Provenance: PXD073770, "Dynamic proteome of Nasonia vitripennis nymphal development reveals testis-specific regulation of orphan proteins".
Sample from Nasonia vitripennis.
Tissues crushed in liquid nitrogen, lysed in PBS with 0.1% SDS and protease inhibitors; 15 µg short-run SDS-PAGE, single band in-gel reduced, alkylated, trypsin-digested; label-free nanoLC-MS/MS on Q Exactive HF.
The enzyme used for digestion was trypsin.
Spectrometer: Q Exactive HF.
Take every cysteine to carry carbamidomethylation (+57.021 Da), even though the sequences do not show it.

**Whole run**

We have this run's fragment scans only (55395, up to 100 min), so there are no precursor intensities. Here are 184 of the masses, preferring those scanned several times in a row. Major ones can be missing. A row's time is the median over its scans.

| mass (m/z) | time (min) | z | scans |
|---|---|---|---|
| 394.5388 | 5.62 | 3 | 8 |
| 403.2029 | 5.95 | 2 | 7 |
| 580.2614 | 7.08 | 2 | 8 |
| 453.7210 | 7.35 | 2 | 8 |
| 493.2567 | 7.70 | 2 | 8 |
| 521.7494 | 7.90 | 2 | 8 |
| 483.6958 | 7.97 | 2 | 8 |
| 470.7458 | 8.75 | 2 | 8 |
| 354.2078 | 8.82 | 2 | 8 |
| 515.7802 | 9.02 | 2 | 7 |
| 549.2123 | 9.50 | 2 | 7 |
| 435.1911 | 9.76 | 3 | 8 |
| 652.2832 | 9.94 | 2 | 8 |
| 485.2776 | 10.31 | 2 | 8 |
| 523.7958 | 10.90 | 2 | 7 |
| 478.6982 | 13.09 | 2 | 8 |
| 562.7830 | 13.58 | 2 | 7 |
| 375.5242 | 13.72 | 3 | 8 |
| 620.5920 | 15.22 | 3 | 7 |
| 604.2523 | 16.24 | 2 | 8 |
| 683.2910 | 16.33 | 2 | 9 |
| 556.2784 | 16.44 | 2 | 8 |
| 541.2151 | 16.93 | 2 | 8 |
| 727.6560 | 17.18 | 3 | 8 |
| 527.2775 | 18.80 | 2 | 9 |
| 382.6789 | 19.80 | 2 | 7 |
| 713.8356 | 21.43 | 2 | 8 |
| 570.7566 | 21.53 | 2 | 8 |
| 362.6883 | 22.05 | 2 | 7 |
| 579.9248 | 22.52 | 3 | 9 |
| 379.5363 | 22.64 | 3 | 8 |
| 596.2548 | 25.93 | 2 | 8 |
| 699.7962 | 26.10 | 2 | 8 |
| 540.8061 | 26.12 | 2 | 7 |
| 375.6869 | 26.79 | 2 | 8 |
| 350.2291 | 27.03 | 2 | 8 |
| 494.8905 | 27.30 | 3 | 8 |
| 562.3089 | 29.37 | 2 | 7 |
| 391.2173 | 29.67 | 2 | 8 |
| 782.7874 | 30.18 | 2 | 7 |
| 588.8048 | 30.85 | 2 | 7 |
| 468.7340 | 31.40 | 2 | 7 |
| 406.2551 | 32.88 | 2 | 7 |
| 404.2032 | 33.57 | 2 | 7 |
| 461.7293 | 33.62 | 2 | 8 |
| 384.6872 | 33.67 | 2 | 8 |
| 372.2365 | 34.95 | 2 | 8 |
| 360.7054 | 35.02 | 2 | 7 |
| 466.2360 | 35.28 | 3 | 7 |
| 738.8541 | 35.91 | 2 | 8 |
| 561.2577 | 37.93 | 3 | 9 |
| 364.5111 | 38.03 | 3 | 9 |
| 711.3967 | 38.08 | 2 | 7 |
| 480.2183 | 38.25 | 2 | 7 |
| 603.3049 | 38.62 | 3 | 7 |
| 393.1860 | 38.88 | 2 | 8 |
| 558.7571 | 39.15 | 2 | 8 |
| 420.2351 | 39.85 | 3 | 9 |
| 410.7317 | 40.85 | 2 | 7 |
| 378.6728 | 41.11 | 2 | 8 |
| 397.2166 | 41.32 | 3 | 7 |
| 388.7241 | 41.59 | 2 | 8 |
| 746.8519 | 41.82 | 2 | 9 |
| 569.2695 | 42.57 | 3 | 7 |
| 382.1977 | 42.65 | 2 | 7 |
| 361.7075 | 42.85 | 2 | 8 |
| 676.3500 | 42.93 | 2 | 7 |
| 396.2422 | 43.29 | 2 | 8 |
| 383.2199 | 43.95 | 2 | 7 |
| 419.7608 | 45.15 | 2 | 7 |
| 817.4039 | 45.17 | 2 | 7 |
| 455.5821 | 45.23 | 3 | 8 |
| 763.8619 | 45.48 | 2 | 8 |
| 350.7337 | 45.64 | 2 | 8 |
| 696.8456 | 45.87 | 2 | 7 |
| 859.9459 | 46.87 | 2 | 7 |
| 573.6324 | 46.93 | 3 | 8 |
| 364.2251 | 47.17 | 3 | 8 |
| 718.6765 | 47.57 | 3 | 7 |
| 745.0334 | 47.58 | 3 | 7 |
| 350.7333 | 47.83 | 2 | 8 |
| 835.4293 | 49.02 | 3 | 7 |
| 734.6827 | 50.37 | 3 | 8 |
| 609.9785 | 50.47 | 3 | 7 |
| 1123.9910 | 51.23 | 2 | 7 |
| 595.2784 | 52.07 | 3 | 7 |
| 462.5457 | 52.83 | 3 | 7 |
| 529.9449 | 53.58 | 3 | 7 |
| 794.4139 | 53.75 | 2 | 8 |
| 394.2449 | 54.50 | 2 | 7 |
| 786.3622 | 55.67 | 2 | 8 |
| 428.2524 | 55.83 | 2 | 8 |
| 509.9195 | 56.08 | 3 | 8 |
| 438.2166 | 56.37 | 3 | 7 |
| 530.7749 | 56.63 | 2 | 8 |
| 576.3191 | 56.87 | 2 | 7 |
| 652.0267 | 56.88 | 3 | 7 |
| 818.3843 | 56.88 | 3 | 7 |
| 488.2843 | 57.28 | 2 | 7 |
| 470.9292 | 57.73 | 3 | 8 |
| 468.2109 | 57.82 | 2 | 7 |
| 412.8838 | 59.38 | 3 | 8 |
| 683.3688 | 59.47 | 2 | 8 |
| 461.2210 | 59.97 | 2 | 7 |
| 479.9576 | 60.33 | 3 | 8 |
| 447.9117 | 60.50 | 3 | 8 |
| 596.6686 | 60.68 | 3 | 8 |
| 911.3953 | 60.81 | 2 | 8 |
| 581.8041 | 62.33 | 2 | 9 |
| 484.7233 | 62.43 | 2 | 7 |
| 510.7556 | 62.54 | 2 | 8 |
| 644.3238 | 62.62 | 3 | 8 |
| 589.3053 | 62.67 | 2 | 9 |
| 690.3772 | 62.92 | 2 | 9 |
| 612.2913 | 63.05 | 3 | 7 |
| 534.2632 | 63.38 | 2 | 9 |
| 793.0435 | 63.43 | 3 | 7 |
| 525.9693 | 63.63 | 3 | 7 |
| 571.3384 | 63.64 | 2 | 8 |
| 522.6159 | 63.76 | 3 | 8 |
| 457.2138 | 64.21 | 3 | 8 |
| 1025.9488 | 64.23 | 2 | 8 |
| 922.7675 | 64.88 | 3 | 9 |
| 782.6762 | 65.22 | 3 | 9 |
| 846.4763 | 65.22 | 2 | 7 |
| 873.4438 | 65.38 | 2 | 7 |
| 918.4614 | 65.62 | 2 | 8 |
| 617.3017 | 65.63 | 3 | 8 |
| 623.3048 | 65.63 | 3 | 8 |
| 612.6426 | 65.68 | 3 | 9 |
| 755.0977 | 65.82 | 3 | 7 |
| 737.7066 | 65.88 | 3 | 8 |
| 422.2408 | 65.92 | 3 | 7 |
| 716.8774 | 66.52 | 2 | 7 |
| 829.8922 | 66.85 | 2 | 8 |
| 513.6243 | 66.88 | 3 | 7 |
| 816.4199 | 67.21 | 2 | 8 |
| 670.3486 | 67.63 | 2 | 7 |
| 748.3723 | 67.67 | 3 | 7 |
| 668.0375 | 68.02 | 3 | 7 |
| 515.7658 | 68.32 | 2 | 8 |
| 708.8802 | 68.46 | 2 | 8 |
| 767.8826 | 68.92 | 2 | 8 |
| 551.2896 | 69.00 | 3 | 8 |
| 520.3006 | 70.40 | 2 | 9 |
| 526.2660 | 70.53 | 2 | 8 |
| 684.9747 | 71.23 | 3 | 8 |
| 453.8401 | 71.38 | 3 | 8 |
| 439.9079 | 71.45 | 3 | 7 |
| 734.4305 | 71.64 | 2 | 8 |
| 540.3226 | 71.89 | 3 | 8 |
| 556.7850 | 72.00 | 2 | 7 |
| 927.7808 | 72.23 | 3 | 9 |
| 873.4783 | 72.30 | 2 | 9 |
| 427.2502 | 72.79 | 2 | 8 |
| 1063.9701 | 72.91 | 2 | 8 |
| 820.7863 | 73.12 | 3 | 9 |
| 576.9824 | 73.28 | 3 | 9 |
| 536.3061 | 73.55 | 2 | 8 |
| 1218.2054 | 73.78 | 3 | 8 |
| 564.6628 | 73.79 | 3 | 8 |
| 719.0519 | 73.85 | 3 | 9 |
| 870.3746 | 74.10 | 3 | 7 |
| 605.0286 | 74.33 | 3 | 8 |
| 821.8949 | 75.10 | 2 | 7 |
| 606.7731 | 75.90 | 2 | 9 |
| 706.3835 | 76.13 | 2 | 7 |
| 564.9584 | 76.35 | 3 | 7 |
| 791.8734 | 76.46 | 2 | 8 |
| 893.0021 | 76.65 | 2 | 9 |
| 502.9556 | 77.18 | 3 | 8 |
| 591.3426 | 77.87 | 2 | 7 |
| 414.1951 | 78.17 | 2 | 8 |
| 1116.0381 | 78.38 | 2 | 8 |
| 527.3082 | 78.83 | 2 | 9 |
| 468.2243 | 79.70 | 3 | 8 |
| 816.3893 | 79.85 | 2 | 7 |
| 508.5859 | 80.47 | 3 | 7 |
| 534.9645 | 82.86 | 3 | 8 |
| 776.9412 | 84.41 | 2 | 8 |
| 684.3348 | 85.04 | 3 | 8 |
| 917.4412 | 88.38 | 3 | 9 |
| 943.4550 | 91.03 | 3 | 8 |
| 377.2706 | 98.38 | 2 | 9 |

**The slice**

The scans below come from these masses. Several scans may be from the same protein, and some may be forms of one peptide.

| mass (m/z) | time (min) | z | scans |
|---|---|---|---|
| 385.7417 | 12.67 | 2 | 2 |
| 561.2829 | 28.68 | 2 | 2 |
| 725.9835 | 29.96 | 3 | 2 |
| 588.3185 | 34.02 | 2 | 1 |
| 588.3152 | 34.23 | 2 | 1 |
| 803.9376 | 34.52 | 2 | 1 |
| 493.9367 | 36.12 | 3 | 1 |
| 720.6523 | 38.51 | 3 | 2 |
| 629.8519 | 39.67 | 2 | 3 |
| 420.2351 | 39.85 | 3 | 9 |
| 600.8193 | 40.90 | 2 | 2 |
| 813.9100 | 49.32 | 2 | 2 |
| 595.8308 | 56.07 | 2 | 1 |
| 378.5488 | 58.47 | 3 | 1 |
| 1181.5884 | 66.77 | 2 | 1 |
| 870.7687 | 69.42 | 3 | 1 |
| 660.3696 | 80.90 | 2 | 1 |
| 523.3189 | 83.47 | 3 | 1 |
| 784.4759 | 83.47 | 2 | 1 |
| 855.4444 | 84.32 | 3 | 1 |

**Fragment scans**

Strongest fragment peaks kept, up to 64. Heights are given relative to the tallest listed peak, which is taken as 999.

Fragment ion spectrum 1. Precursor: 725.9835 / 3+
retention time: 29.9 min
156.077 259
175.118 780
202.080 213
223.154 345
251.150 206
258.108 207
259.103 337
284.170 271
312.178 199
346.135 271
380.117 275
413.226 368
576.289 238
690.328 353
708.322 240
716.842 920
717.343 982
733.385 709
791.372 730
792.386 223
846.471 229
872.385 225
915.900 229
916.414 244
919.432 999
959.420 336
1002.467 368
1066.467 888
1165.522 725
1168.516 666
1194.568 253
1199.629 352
Assignments:
175.118 → y1 +R
312.178 → y2 +H
413.226 → y3 +T
576.289 → y4 +Y
690.328 → y5 +N
791.372 → y6 +T
919.432 → y7 +Q
1066.467 → y8 +M(+15.99)
1165.522 → y9 +V
872.385 → y14(2+)
915.900 → y15(2+) +S
959.420 → y16(2+) +S
259.103 → b3 +SGN
346.135 → b4 +S
1002.467 → y8-64
202.080 → int. NS
258.108 → int. QE
Possible peptides:
- SGNSSSSQEFVM(+15.99)QTNYTHR 0.99
Source protein: Peroxisomal multifunctional enzyme type 2 (100123018, A0A7M7G8S9)

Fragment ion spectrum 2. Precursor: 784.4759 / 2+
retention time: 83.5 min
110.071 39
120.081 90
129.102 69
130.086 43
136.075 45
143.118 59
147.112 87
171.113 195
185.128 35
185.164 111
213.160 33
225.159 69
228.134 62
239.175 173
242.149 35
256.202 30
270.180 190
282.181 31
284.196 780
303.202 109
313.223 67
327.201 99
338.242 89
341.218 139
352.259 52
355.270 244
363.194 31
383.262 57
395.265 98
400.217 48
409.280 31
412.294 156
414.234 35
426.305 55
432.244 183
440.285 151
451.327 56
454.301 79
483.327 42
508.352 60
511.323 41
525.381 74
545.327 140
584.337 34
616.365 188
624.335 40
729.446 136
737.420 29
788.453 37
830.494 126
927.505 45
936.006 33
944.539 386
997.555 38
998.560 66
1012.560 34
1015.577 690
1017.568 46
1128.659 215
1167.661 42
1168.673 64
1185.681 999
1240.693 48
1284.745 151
Assignments:
147.112 → y1 +K
303.202 → y3 +GV
432.244 → y4 +E
545.327 → y5 +I
616.365 → y6 +A
729.446 → y7 +L
830.494 → y8 +T
944.539 → y9 +N
1015.577 → y10 +A
1128.659 → y11 +L
1185.681 → y12 +G
1284.745 → y13 +V
171.113 → b2 +LG
284.196 → b3 +L
383.262 → b4 +V
440.285 → b5 +G
129.102 → y1-18
130.086 → y1-17
414.234 → y4-18
927.505 → y9-17
1167.661 → y12-18
584.337 → y12-18(2+)
143.118 → a2
256.202 → a3
355.270 → a4
412.294 → a5
185.128 → int. LA
185.164 → int. LV-28
213.160 → int. LV
242.149 → int. GLA
270.180 → int. GLV
327.201 → int. GLVG
341.218 → int. VGLA
400.217 → int. LANT
Possible peptides:
- LGLVGLANTLAIEGVK 0.99
Source protein: Peroxisomal multifunctional enzyme type 2 (100123018, A0A7M7G8S9)

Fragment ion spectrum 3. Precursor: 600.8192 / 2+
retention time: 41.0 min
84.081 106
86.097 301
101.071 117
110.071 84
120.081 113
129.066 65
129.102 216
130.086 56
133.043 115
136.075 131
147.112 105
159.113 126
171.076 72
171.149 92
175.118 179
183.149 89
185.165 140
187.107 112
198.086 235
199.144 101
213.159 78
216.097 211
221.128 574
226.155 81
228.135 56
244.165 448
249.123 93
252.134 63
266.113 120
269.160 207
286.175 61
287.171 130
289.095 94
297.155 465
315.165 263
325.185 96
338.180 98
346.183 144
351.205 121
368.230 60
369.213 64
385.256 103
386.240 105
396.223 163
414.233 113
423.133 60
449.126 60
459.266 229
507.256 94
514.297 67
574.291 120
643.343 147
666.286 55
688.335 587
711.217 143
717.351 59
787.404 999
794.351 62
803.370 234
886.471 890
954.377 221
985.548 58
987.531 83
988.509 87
Assignments:
175.118 → y1 +R
346.183 → y4 +GGG
459.266 → y5 +L
574.291 → y6 +D
688.335 → y7 +N
787.404 → y8 +V
886.471 → y9 +V
985.548 → y10 +V
129.066 → b2 +GA
216.097 → b3 +S
315.165 → b4 +V
414.233 → b5 +V
198.086 → b3-18
297.155 → b4-18
396.223 → b5-18
101.071 → a2
287.171 → a4
386.240 → a5
159.113 → int. SV-28
171.149 → int. VV-28
187.107 → int. SV
199.144 → int. VV
228.135 → int. LGG
286.175 → int. SVV
86.097 → imm. L/I
Possible peptides:
- GASVVVNDLGGGR 0.99
Source protein: Peroxisomal multifunctional enzyme type 2 (100123018, A0A7M7G8S9)

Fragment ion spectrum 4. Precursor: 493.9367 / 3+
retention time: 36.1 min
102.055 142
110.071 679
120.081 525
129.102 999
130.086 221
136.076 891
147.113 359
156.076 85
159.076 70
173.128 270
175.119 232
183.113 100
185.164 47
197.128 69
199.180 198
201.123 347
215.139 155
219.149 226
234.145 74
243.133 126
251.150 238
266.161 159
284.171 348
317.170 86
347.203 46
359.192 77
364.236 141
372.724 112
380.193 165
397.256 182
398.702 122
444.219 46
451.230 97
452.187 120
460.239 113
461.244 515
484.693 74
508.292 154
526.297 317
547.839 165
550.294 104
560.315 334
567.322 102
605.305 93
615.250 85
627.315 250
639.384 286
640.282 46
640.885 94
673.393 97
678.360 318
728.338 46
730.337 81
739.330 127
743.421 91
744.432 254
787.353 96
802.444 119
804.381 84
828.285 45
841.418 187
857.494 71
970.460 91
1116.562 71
Assignments:
147.113 → y1 +K
284.171 → y2 +H
397.256 → y3 +I
526.297 → y4 +E
639.384 → y5 +L
802.444 → y6 +Y
1116.562 → y9 +GEQ
627.315 → y10(2+) +H
364.236 → b3 +ILH
550.294 → b5 +GE
678.360 → b6 +Q
841.418 → b7 +Y
129.102 → y1-18
130.086 → y1-17
266.161 → y2-18
508.292 → y4-18
199.180 → a2
380.193 → int. EIH
452.187 → int. HGEQ
102.055 → imm. E
110.071 → imm. H
136.076 → imm. Y
Possible peptides:
- ILHGEQYLEIHK 0.99
Source protein: Peroxisomal multifunctional enzyme type 2 (100123018, A0A7M7G8S9)

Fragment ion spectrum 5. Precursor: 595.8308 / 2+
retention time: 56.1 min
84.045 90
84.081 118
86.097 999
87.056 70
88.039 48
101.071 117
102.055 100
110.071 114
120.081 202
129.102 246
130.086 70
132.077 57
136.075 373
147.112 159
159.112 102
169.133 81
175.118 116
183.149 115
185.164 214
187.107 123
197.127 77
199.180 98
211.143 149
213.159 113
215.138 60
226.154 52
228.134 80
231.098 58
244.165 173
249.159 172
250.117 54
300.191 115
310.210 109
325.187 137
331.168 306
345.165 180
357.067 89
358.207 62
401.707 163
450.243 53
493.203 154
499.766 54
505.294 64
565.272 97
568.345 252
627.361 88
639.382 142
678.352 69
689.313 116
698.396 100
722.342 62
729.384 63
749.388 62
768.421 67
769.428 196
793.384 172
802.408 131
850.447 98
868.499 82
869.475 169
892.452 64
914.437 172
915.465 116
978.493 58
Assignments:
175.118 → y1 +R
450.243 → y4 +AFG
565.272 → y5 +D
678.352 → y6 +I
749.388 → y7 +A
850.447 → y8 +T
978.493 → y9 +Q
213.159 → b2 +IV
331.168 → y6-17(2+)
185.164 → a2
84.045 → imm. Q-17
86.097 → imm. L/I
88.039 → imm. D
101.071 → imm. Q
120.081 → imm. F
Possible peptides:
- IVQTAIDAFGR 0.99
Source protein: Peroxisomal multifunctional enzyme type 2 (100123018, A0A7M7G8S9)

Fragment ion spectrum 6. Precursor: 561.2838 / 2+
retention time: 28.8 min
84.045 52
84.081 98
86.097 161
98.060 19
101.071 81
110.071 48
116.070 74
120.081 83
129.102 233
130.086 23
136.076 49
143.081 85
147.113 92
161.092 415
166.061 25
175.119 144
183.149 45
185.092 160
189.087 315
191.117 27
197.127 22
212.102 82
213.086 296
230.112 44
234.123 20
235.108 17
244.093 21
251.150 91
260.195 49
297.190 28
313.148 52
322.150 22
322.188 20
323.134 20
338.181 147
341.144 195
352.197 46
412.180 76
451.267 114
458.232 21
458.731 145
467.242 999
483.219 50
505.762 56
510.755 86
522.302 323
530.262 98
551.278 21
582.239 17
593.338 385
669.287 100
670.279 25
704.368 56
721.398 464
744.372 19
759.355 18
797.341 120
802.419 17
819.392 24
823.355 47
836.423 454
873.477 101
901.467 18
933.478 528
Assignments:
175.119 → y1 +R
338.181 → y2 +Y
451.267 → y3 +I
522.302 → y4 +A
593.338 → y5 +A
721.398 → y6 +Q
836.423 → y7 +D
933.478 → y8 +P
467.242 → y8(2+)
510.755 → y9(2+) +S
189.087 → b2 +TS
704.368 → y6-17
819.392 → y7-17
458.232 → y8-18(2+)
458.731 → y8-17(2+)
161.092 → a2
143.081 → int. AA
185.092 → int. SP
213.086 → int. PD
244.093 → int. DQ
341.144 → int. PDQ
412.180 → int. PDQA
483.219 → int. PDQAA
84.045 → imm. Q-17
86.097 → imm. L/I
101.071 → imm. Q
136.076 → imm. Y
Possible peptides:
- TSPDQAAIYR 0.99
Source protein: Peroxisomal multifunctional enzyme type 2 (100123018, A0A7M7G8S9)

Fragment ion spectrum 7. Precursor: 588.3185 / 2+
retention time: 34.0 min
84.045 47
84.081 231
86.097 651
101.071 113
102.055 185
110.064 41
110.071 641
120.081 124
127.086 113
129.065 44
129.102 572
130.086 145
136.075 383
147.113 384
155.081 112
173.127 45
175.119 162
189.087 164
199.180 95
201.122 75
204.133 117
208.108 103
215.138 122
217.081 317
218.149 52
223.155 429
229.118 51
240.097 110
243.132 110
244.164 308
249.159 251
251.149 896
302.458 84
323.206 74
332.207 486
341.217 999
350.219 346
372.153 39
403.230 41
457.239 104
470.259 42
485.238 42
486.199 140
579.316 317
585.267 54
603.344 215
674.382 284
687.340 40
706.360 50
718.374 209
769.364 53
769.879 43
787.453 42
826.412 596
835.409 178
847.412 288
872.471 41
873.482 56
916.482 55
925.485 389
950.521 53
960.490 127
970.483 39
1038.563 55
Assignments:
147.113 → y1 +K
244.164 → y2 +P
341.217 → y3 +P
470.259 → y4 +E
826.412 → y7 +PCV
925.485 → y8 +V
1038.563 → y9 +L
251.149 → b2 +HL
350.219 → b3 +V
706.360 → b6 +PCV
835.409 → b7 +E
129.102 → y1-18
130.086 → y1-17
323.206 → y3-18
332.207 → b3-18
223.155 → a2
201.122 → int. VE-28
229.118 → int. VE
486.199 → int. PCVE
84.045 → imm. E-18
84.081 → imm. K-17
86.097 → imm. L/I
102.055 → imm. E
110.071 → imm. H
Possible peptides:
- HLVPCVEPPK 0.99
Source protein: Peroxisomal multifunctional enzyme type 2 (100123018, A0A7M7G8S9)

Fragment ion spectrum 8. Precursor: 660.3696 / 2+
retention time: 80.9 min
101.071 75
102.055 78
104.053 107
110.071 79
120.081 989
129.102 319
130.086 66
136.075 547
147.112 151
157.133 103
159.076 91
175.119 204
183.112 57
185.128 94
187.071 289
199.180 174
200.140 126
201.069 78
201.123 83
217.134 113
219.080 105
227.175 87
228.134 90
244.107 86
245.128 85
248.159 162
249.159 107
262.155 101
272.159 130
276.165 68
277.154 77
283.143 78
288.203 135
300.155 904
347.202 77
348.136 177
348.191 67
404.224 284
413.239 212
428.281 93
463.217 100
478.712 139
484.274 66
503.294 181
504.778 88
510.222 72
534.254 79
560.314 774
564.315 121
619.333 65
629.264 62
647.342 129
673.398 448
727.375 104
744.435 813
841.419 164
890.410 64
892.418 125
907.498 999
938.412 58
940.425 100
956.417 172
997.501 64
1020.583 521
Assignments:
175.119 → y1 +R
276.165 → y2 +T
347.202 → y3 +A
404.224 → y4 +G
503.294 → y5 +V
560.314 → y6 +G
673.398 → y7 +L
744.435 → y8 +A
907.498 → y9 +Y
1020.583 → y10 +L
187.071 → b2 +DA
300.155 → b3 +I
413.239 → b4 +L
647.342 → b6 +YA
159.076 → a2
272.159 → a3
157.133 → int. AI-28
185.128 → int. AI
199.180 → int. IL-28
227.175 → int. IL
228.134 → int. VGA
249.159 → int. LY-28
277.154 → int. LY
348.191 → int. LYA
136.075 → imm. Y
Possible peptides:
- DAILYALGVGATR 0.99
Source protein: Peroxisomal multifunctional enzyme type 2 (100123018, A0A7M7G8S9)

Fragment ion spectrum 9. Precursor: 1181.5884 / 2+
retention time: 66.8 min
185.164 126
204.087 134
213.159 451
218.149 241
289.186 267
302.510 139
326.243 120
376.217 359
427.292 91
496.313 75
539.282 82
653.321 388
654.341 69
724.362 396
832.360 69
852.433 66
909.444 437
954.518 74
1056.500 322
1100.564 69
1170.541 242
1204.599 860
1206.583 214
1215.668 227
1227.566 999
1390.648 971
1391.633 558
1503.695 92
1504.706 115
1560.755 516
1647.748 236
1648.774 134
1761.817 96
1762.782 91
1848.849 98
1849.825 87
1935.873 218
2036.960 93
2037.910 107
Assignments:
218.149 → y2 +AK
289.186 → y3 +A
376.217 → y4 +S
539.282 → y5 +Y
653.321 → y6 +N
724.362 → y7 +A
852.433 → y8 +Q
909.444 → y9 +G
1056.500 → y10 +F
1170.541 → y11 +N
1227.566 → y12 +G
1390.648 → y13 +Y
1503.695 → y14 +L
1560.755 → y15 +G
1647.748 → y16 +S
1761.817 → y17 +N
1848.849 → y18 +S
1935.873 → y19 +S
2036.960 → y20 +T
213.159 → b2 +VI
326.243 → b3 +L
427.292 → b4 +T
496.313 → b5-18
954.518 → b10-18
185.164 → a2
1504.706 → y14 iso1
Possible peptides:
- VILTSSNSGLYGNFGQANYSAAK 0.99
Source protein: Peroxisomal multifunctional enzyme type 2 (100123018, A0A7M7G8S9)

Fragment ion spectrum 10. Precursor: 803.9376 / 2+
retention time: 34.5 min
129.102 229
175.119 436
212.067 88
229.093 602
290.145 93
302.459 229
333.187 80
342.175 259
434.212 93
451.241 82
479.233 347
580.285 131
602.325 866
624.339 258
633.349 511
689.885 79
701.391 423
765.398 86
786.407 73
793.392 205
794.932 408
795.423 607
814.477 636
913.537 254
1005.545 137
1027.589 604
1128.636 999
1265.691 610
Assignments:
175.119 → y1 +R
333.187 → y3 +AS
602.325 → y6 +PTA
701.391 → y7 +V
814.477 → y8 +I
913.537 → y9 +V
1027.589 → y10 +N
1128.636 → y11 +T
1265.691 → y12 +H
633.349 → y12(2+)
689.885 → y13(2+) +I
229.093 → b2 +NN
342.175 → b3 +I
479.233 → b4 +H
580.285 → b5 +T
793.392 → b7 +NV
1005.545 → b9 +IV
624.339 → y12-18(2+)
212.067 → b2-17
451.241 → a4
765.398 → a7
794.932 → p-18(2+)
795.423 → p-17(2+)
Possible peptides:
- NNIHTNVIVPTAASR 0.99
Source protein: Peroxisomal multifunctional enzyme type 2 (100123018, A0A7M7G8S9)

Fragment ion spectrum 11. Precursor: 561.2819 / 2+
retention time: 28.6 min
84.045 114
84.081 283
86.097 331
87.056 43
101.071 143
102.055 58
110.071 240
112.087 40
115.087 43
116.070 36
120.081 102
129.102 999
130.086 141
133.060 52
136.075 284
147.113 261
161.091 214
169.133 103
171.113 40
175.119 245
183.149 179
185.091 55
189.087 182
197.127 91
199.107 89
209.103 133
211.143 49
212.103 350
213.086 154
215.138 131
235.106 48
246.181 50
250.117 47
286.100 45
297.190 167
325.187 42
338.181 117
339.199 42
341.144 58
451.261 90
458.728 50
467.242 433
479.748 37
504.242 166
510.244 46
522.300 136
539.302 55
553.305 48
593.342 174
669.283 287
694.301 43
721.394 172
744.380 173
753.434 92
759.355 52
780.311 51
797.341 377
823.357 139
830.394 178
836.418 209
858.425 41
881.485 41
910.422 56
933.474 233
Same precursor as scan 6 and at about the same time. Shared peaks include scan 6's y2, y3, y4, y5, y6, y7, y8 and y8(2+).
Assignments:
175.119 → y1 +R
338.181 → y2 +Y
451.261 → y3 +I
522.300 → y4 +A
593.342 → y5 +A
721.394 → y6 +Q
836.418 → y7 +D
933.474 → y8 +P
467.242 → y8(2+)
189.087 → b2 +TS
458.728 → y8-17(2+)
161.091 → a2
341.144 → int. PDQ
84.045 → imm. Q-17
86.097 → imm. L/I
101.071 → imm. Q
112.087 → imm. R-17
136.075 → imm. Y
Possible peptides:
- TSPDQAAIYR 0.99
Source protein: Peroxisomal multifunctional enzyme type 2 (100123018, A0A7M7G8S9)

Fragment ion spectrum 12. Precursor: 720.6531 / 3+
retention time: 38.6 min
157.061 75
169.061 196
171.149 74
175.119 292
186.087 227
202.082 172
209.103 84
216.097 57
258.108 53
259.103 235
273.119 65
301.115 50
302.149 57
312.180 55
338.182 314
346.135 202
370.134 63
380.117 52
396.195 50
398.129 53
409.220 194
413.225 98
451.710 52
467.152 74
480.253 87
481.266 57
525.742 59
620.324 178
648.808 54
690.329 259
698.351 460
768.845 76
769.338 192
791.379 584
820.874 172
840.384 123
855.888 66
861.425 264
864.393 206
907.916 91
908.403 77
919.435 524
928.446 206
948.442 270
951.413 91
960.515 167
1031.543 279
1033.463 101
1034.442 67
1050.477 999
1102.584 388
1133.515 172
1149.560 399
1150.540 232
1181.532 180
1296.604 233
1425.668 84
Relative to scan 1, the neutral mass is about 15.99 Da lighter. Recurring here: scan 1's b3, b4, y1, y2, y3, y5, y6 and y7. Shifted by that mass, divided by the ion's charge: that scan's y8 to 1050.477, y14(2+) to 864.393, y15(2+) to 907.916, y16(2+) to 951.413.
Assignments:
175.119 → y1 +R
312.180 → y2 +H
413.225 → y3 +T
690.329 → y5 +NY
791.379 → y6 +T
396.195 → y6(2+)
919.435 → y7 +Q
1050.477 → y8 +M
525.742 → y8(2+)
1149.560 → y9 +V
1296.604 → y10 +F
648.808 → y10(2+)
1425.668 → y11 +E
820.874 → y13(2+) +SQ
864.393 → y14(2+) +S
907.916 → y15(2+) +S
951.413 → y16(2+) +S
259.103 → b3 +SGN
346.135 → b4 +S
451.710 → y7-17(2+)
1033.463 → y8-17
768.845 → y12-17(2+)
855.888 → y14-17(2+)
202.082 → int. NS
216.097 → int. SQ
258.108 → int. QE
Possible peptides:
- SGNSSSSQEFVMQTNYTHR 0.99
Source protein: Peroxisomal multifunctional enzyme type 2 (100123018, A0A7M7G8S9)

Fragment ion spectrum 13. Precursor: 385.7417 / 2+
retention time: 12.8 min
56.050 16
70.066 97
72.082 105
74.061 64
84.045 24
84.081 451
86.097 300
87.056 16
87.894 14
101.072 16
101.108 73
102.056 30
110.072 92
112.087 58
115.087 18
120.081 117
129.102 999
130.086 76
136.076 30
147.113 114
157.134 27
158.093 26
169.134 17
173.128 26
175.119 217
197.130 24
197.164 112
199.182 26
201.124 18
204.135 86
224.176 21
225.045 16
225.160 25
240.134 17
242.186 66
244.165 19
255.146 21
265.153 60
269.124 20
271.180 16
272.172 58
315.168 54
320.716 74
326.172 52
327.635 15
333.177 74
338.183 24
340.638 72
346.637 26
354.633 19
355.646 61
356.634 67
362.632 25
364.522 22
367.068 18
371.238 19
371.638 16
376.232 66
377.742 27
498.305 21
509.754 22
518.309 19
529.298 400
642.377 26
Assignments:
147.113 → y1 +K
204.135 → y2 +G
333.177 → y3 +E
529.298 → y5 +PV
265.153 → y5(2+)
642.377 → y6 +L
242.186 → b2 +KL
129.102 → y1-18
130.086 → y1-17
315.168 → y3-18
224.176 → b2-18
225.160 → b2-17
101.108 → a1
326.172 → int. PVE
70.066 → imm. P
72.082 → imm. V
84.045 → imm. E-18
84.081 → imm. K-17
86.097 → imm. L/I
102.056 → imm. E
Possible peptides:
- KLPVEGK 0.80
- none of these 0.20
Source protein: Peroxisomal multifunctional enzyme type 2 (100123018, A0A7M7G8S9), if the peptide is right

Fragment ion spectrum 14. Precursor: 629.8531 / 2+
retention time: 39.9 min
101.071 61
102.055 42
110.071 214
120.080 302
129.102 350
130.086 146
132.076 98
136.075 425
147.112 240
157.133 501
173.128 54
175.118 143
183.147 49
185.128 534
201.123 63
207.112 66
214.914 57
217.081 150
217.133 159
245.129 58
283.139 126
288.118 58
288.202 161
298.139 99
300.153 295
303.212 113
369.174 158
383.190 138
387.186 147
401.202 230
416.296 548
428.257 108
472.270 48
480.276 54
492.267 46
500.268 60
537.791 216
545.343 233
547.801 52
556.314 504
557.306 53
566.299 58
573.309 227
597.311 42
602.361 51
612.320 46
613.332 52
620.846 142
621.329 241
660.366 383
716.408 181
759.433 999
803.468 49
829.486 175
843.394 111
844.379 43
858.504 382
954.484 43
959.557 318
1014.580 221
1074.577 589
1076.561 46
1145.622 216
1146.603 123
Assignments:
147.112 → y1 +K
303.212 → y2 +R
416.296 → y3 +I
545.343 → y4 +E
660.366 → y5 +D
759.433 → y6 +V
858.504 → y7 +V
959.557 → y8 +T
480.276 → y8(2+)
1074.577 → y9 +D
537.791 → y9(2+)
1145.622 → y10 +A
573.309 → y10(2+)
185.128 → b2 +IA
300.153 → b3 +D
401.202 → b4 +T
500.268 → b5 +V
843.394 → b8 +VDE
129.102 → y1-18
130.086 → y1-17
383.190 → b4-18
547.801 → b10-18(2+)
157.133 → a2
620.846 → p-18(2+)
621.329 → p-17(2+)
173.128 → int. TV-28
201.123 → int. TV
217.081 → int. DT
288.118 → int. ADT
387.186 → int. ADTV
102.055 → imm. E
Possible peptides:
- IADTVVDEIRK 0.99
Source protein: Peroxisomal multifunctional enzyme type 2 (100123018, A0A7M7G8S9)

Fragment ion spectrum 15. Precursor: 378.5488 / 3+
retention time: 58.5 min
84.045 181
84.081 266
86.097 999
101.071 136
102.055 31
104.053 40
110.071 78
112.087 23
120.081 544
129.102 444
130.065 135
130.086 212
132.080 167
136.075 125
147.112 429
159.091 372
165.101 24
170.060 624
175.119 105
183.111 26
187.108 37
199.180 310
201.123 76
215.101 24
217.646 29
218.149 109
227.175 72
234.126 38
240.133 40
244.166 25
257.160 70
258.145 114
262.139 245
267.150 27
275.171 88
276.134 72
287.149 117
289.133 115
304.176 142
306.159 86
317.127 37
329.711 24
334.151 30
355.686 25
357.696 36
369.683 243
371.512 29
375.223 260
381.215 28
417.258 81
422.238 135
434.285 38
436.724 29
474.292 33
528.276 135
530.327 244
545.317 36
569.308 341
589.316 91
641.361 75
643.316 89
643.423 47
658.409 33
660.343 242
Assignments:
147.112 → y1 +K
262.139 → y2 +D
375.223 → y3 +L
474.292 → y4 +V
589.316 → y5 +D
304.176 → b2 +FR
417.258 → b3 +I
545.317 → b4 +Q
660.343 → b5 +D
129.102 → y1-18
130.086 → y1-17
287.149 → b2-17
643.316 → b5-17
84.045 → imm. Q-17
84.081 → imm. K-17
86.097 → imm. L/I
101.071 → imm. Q
112.087 → imm. R-17
120.081 → imm. F
Possible peptides:
- FRIQDVLDK 0.99
Source protein: Peroxisomal multifunctional enzyme type 2 (100123018, A0A7M7G8S9)

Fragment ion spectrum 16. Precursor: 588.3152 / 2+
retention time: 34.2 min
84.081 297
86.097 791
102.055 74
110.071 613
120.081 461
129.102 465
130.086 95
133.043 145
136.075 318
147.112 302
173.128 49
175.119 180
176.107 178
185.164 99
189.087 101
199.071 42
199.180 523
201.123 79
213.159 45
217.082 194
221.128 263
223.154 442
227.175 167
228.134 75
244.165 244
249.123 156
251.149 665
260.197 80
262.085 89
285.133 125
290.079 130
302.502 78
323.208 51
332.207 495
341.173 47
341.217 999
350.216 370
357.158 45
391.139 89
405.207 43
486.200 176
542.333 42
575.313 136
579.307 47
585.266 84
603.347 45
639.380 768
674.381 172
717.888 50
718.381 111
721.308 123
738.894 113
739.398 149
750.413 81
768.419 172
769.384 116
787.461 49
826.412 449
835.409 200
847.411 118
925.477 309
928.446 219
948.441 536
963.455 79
The same precursor as scan 7 and at about the same time. Recurring here: scan 7's b2, b3, b7, y1, y2, y3, y7 and y8.
Assignments:
147.112 → y1 +K
244.165 → y2 +P
341.217 → y3 +P
826.412 → y7
925.477 → y8 +V
251.149 → b2 +HL
350.216 → b3 +V
835.409 → b7
129.102 → y1-18
130.086 → y1-17
323.208 → y3-18
332.207 → b3-18
223.154 → a2
579.307 → p-18(2+)
185.164 → int. LV-28
213.159 → int. LV
357.158 → int. VPC
486.200 → int. PCVE
84.081 → imm. K-17
86.097 → imm. L/I
102.055 → imm. E
110.071 → imm. H
133.043 → imm. C(cam)
Possible peptides:
- HLVPCVEPPK 0.99
Source protein: Peroxisomal multifunctional enzyme type 2 (100123018, A0A7M7G8S9)

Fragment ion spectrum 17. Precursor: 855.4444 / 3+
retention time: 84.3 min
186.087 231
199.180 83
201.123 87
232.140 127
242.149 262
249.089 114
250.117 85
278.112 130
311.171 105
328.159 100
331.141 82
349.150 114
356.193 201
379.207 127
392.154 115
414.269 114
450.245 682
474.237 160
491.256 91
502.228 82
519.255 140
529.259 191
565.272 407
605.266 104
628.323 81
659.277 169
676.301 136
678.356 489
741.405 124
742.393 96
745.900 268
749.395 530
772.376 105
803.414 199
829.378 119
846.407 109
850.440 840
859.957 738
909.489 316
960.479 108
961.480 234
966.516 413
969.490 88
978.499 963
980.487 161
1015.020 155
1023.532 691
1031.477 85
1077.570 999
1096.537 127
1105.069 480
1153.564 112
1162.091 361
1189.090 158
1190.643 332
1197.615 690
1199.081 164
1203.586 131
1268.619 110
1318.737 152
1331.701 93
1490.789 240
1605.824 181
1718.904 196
Relative to scan 5, this peptide measures about 1373.66 Da heavier. Recurring here: scan 5's y4, y5, y6, y7, y8 and y9.
Assignments:
232.140 → y2 +GR
379.207 → y3 +F
450.245 → y4 +A
565.272 → y5 +D
678.356 → y6 +I
749.395 → y7 +A
850.440 → y8 +T
978.499 → y9 +Q
1077.570 → y10 +V
1190.643 → y11 +I
1318.737 → y12 +K
1490.789 → y14 +GD
745.900 → y14(2+)
1605.824 → y15 +D
803.414 → y15(2+)
1718.904 → y16 +L
859.957 → y16(2+)
909.489 → y17(2+) +V
966.516 → y18(2+) +N
1023.532 → y19(2+) +N
1105.069 → y20(2+) +Y
1162.091 → y21(2+) +N
1197.615 → y22(2+) +A
242.149 → b3 +AVA
356.193 → b4 +N
519.255 → b5 +Y
846.407 → b8 +NNV
960.479 → y9-18
961.480 → y9-17
1015.020 → y19-17(2+)
1153.564 → y21-17(2+)
1189.090 → y22-17(2+)
502.228 → b5-17
829.378 → b8-17
186.087 → int. AN
250.117 → int. NY-28
278.112 → int. NY
328.159 → int. NNV
349.150 → int. ANY
392.154 → int. NYN
Possible peptides:
- AVANYNNVLDGDKIVQTAIDAFGR 0.99
Source protein: Peroxisomal multifunctional enzyme type 2 (100123018, A0A7M7G8S9)

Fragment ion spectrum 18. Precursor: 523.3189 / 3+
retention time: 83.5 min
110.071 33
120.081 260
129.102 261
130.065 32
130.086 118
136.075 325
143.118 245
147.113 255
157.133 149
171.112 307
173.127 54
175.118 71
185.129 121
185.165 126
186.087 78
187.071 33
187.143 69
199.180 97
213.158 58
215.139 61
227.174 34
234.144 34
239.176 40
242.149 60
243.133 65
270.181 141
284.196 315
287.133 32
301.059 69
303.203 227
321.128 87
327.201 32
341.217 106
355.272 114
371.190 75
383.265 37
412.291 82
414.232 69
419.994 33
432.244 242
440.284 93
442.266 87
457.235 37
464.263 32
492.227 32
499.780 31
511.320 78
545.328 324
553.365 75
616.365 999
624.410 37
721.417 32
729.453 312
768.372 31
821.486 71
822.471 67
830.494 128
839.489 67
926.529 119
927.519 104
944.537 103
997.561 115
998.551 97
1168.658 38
Same neutral mass as scan 2, at another charge and at about the same time. The peaks in common include that scan's y1, y3, y4, y5, y6, y7, y8 and y9.
Assignments:
147.113 → y1 +K
303.203 → y3 +GV
432.244 → y4 +E
545.328 → y5 +I
616.365 → y6 +A
729.453 → y7 +L
830.494 → y8 +T
944.537 → y9 +N
171.112 → b2 +LG
284.196 → b3 +L
383.265 → b4 +V
440.284 → b5 +G
553.365 → b6 +L
624.410 → b7 +A
839.489 → b9 +NT
129.102 → y1-18
130.086 → y1-17
414.232 → y4-18
926.529 → y9-18
927.519 → y9-17
464.263 → y9-17(2+)
997.561 → y10-18
998.551 → y10-17
499.780 → y10-17(2+)
1168.658 → y12-17
721.417 → b8-17
821.486 → b9-18
822.471 → b9-17
143.118 → a2
355.272 → a4
412.291 → a5
157.133 → int. LA-28
185.129 → int. LA
185.165 → int. LV-28
186.087 → int. AN
187.071 → int. EG
187.143 → int. TL-28
213.158 → int. LV
215.139 → int. TL
242.149 → int. GLA
243.133 → int. IE
270.181 → int. GLV
287.133 → int. ANT
327.201 → int. GLVG
341.217 → int. VGLA
371.190 → int. AIEG
Possible peptides:
- LGLVGLANTLAIEGVK 0.99
Source protein: Peroxisomal multifunctional enzyme type 2 (100123018, A0A7M7G8S9)

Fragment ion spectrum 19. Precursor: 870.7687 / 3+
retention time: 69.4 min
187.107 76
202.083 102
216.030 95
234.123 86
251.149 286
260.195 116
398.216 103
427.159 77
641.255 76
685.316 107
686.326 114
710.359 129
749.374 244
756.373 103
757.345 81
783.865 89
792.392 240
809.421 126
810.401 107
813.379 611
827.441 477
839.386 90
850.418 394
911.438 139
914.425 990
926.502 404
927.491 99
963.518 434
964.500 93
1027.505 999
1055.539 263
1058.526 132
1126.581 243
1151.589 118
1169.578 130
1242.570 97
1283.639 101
Assignments:
260.195 → y2 +LK
685.316 → y5 +YM(+15.99)D
813.379 → y7 +GA
914.425 → y8 +T
1027.505 → y9 +I
1126.581 → y10 +V
251.149 → b2 +IH
398.216 → b3 +F
827.441 → b7
926.502 → b8 +V
1055.539 → b9 +E
1169.578 → b10 +N
1283.639 → b11 +N
792.392 → b14(2+) +SNV
749.374 → y7-64
710.359 → b6-18
809.421 → b7-18
810.401 → b7-17
1151.589 → b10-18
783.865 → b14-17(2+)
Possible peptides:
- IHFQTTVVENNSNVITGAYM(+15.99)DLK 0.99
Source protein: Peroxisomal multifunctional enzyme type 2 (100123018, A0A7M7G8S9)

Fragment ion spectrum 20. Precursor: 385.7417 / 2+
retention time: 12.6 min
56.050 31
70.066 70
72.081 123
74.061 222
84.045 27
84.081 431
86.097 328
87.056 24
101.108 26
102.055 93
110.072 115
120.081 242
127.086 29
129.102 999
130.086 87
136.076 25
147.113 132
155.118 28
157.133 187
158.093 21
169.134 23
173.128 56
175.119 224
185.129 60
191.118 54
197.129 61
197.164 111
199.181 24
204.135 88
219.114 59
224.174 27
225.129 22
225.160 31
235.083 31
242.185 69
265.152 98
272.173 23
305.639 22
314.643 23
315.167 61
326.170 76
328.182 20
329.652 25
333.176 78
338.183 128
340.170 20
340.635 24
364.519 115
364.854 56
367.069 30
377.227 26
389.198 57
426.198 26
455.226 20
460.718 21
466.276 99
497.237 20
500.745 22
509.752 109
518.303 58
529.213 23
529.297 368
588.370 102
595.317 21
Assignments:
147.113 → y1 +K
204.135 → y2 +G
333.176 → y3 +E
529.297 → y5 +PV
265.152 → y5(2+)
242.185 → b2 +KL
129.102 → y1-18
130.086 → y1-17
315.167 → y3-18
224.174 → b2-18
225.160 → b2-17
101.108 → a1
377.227 → p-17(2+)
326.170 → int. PVE
70.066 → imm. P
72.081 → imm. V
84.045 → imm. E-18
84.081 → imm. K-17
86.097 → imm. L/I
102.055 → imm. E
Possible peptides:
- KLPVEGK 0.55
- none of these 0.45
Source protein: Peroxisomal multifunctional enzyme type 2 (100123018, A0A7M7G8S9), if the peptide is right

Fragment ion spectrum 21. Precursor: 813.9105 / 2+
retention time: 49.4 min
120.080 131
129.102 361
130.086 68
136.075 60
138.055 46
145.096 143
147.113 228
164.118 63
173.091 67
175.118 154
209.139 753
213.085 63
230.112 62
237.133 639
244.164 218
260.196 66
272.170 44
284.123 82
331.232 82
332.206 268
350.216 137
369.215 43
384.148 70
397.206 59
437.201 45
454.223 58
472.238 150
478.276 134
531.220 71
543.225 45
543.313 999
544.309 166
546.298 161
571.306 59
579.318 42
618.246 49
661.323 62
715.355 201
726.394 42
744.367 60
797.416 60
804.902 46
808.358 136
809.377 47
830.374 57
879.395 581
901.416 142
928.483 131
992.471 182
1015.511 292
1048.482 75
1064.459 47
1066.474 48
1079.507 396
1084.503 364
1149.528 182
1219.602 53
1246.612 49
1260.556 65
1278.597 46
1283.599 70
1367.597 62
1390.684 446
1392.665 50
Assignments:
147.113 → y1 +K
260.196 → y2 +L
331.232 → y3 +A
543.313 → y5 +PD
715.355 → y7 +GD
830.374 → y8 +D
901.416 → y9 +A
1048.482 → y10 +F
1149.528 → y11 +T
1390.684 → y13 +LQ
237.133 → b2 +HV
350.216 → b3 +L
478.276 → b4 +Q
579.318 → b5 +T
726.394 → b6 +F
797.416 → b7 +A
1084.503 → b10 +DGD
1367.597 → b13 +PDA
129.102 → y1-18
130.086 → y1-17
1260.556 → y12-17
332.206 → b3-18
1066.474 → b10-18
1278.597 → b12-18
209.139 → a2
804.902 → p-18(2+)
213.085 → int. DP
284.123 → int. PDA
397.206 → int. PDAL
120.080 → imm. F
Possible peptides:
- HVLQTFADGDPDALK 0.99
Source protein: Peroxisomal multifunctional enzyme type 2 (100123018, A0A7M7G8S9)
Looks chimeric with: TAGDGFSIAM(+15.99)DNSVAR (2+, m/z 814.37): b2 173.091, y1 175.118, b3 230.112, y5 546.298, y6 661.323, y7 808.358, y8 879.395, y9 992.471, y10 1079.507, y12 1283.599

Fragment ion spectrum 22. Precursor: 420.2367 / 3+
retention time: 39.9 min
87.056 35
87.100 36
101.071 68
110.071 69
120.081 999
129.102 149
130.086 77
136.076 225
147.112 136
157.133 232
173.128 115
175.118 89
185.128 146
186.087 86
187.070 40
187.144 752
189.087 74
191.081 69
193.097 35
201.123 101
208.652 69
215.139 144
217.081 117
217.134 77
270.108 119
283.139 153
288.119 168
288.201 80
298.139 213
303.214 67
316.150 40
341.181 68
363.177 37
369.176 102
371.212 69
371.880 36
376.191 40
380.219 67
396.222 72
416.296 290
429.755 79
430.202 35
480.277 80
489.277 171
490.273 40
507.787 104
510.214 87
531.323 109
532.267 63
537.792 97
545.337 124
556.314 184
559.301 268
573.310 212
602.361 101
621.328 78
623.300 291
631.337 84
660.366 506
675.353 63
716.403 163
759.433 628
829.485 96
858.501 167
Same neutral mass as scan 14, at another charge and at about the same time. Shared peaks include scan 14's y3, y4, y5, y6, y7, y8(2+), y9(2+) and y10(2+).
Assignments:
147.112 → y1 +K
303.214 → y2 +R
416.296 → y3 +I
208.652 → y3(2+)
545.337 → y4 +E
660.366 → y5 +D
759.433 → y6 +V
380.219 → y6(2+)
858.501 → y7 +V
429.755 → y7(2+)
480.277 → y8(2+) +T
537.792 → y9(2+) +D
573.310 → y10(2+) +A
185.128 → b2 +IA
129.102 → y1-18
130.086 → y1-17
371.212 → y6-18(2+)
157.133 → a2
270.108 → int. ADT-18
288.119 → int. ADT
298.139 → int. DTV-18
316.150 → int. DTV
Possible peptides:
- IADTVVDEIRK 0.99
Source protein: Peroxisomal multifunctional enzyme type 2 (100123018, A0A7M7G8S9)
Looks chimeric with: FPGQLNADLRK (3+, m/z 420.23): y4 531.323, y5 602.361, y6 716.403, y7 829.485

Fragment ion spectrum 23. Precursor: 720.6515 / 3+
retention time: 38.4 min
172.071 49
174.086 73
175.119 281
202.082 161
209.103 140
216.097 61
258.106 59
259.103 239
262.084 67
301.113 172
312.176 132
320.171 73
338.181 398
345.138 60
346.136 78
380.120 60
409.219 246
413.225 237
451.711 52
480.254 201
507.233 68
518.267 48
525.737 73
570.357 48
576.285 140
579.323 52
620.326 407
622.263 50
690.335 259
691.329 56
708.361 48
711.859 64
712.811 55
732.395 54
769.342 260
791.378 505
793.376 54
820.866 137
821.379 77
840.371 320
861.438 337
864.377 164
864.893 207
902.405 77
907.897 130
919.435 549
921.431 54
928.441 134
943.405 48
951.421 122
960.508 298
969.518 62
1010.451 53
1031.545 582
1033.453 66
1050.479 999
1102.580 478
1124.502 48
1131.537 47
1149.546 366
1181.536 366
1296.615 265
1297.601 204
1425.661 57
Same precursor as scan 12 and at about the same time. Recurring here: that scan's y8(2+), y9, y10, y11, y13(2+), y14(2+), y15(2+) and y16(2+).
Assignments:
175.119 → y1 +R
312.176 → y2 +H
413.225 → y3 +T
576.285 → y4 +Y
690.335 → y5 +N
791.378 → y6 +T
919.435 → y7 +Q
1050.479 → y8 +M
525.737 → y8(2+)
1149.546 → y9 +V
1296.615 → y10 +F
1425.661 → y11 +E
820.866 → y13(2+) +SQ
864.377 → y14(2+) +S
907.897 → y15(2+) +S
951.421 → y16(2+) +S
259.103 → b3 +SGN
346.136 → b4 +S
902.405 → y7-17
451.711 → y7-17(2+)
1033.453 → y8-17
1131.537 → y9-18
172.071 → int. GN
174.086 → int. NS-28
202.082 → int. NS
216.097 → int. SQ
258.106 → int. QE
345.138 → int. SQE
Possible peptides:
- SGNSSSSQEFVMQTNYTHR 0.99
Source protein: Peroxisomal multifunctional enzyme type 2 (100123018, A0A7M7G8S9)

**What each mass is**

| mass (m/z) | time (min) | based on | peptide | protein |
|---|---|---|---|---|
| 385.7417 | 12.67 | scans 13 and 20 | KLPVEGK (uncertain) | Peroxisomal multifunctional enzyme type 2 (A0A7M7G8S9), if the peptide is right |
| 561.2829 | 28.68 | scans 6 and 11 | TSPDQAAIYR | Peroxisomal multifunctional enzyme type 2 (A0A7M7G8S9) |
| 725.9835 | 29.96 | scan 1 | SGNSSSSQEFVM(+15.99)QTNYTHR | Peroxisomal multifunctional enzyme type 2 (A0A7M7G8S9) |
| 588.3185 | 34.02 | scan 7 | HLVPCVEPPK | Peroxisomal multifunctional enzyme type 2 (A0A7M7G8S9) |
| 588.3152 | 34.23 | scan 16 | HLVPCVEPPK | Peroxisomal multifunctional enzyme type 2 (A0A7M7G8S9) |
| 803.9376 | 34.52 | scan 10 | NNIHTNVIVPTAASR | Peroxisomal multifunctional enzyme type 2 (A0A7M7G8S9) |
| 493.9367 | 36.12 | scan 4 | ILHGEQYLEIHK | Peroxisomal multifunctional enzyme type 2 (A0A7M7G8S9) |
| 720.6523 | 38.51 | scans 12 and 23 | SGNSSSSQEFVMQTNYTHR | Peroxisomal multifunctional enzyme type 2 (A0A7M7G8S9) |
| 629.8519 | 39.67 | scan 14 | IADTVVDEIRK | Peroxisomal multifunctional enzyme type 2 (A0A7M7G8S9) |
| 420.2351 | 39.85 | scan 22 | IADTVVDEIRK | Peroxisomal multifunctional enzyme type 2 (A0A7M7G8S9) |
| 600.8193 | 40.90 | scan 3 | GASVVVNDLGGGR | Peroxisomal multifunctional enzyme type 2 (A0A7M7G8S9) |
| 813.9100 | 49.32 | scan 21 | HVLQTFADGDPDALK | Peroxisomal multifunctional enzyme type 2 (A0A7M7G8S9) |
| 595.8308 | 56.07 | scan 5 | IVQTAIDAFGR | Peroxisomal multifunctional enzyme type 2 (A0A7M7G8S9) |
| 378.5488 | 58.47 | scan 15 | FRIQDVLDK | Peroxisomal multifunctional enzyme type 2 (A0A7M7G8S9) |
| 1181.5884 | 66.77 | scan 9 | VILTSSNSGLYGNFGQANYSAAK | Peroxisomal multifunctional enzyme type 2 (A0A7M7G8S9) |
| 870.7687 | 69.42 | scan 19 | IHFQTTVVENNSNVITGAYM(+15.99)DLK | Peroxisomal multifunctional enzyme type 2 (A0A7M7G8S9) |
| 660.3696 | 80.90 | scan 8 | DAILYALGVGATR | Peroxisomal multifunctional enzyme type 2 (A0A7M7G8S9) |
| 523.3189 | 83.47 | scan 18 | LGLVGLANTLAIEGVK | Peroxisomal multifunctional enzyme type 2 (A0A7M7G8S9) |
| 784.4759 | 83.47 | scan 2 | LGLVGLANTLAIEGVK | Peroxisomal multifunctional enzyme type 2 (A0A7M7G8S9) |
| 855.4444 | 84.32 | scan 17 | AVANYNNVLDGDKIVQTAIDAFGR | Peroxisomal multifunctional enzyme type 2 (A0A7M7G8S9) |

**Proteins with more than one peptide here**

- Scans 1, 2, 3, 4, 5, 6, 7, 8, 9, 10, 11, 12, 14, 15, 16, 17, 18, 19, 21, 22 and 23: 15 peptides of Peroxisomal multifunctional enzyme type 2 (100123018, A0A7M7G8S9). These scans cover residues 34-46, 55-65, 70-93, 147-200, 306-337, 388-399, 411-419, 463-472, 483-492, 529-543 and 570-592 of its 722 residues. Scans 13 and 20 may belong here too.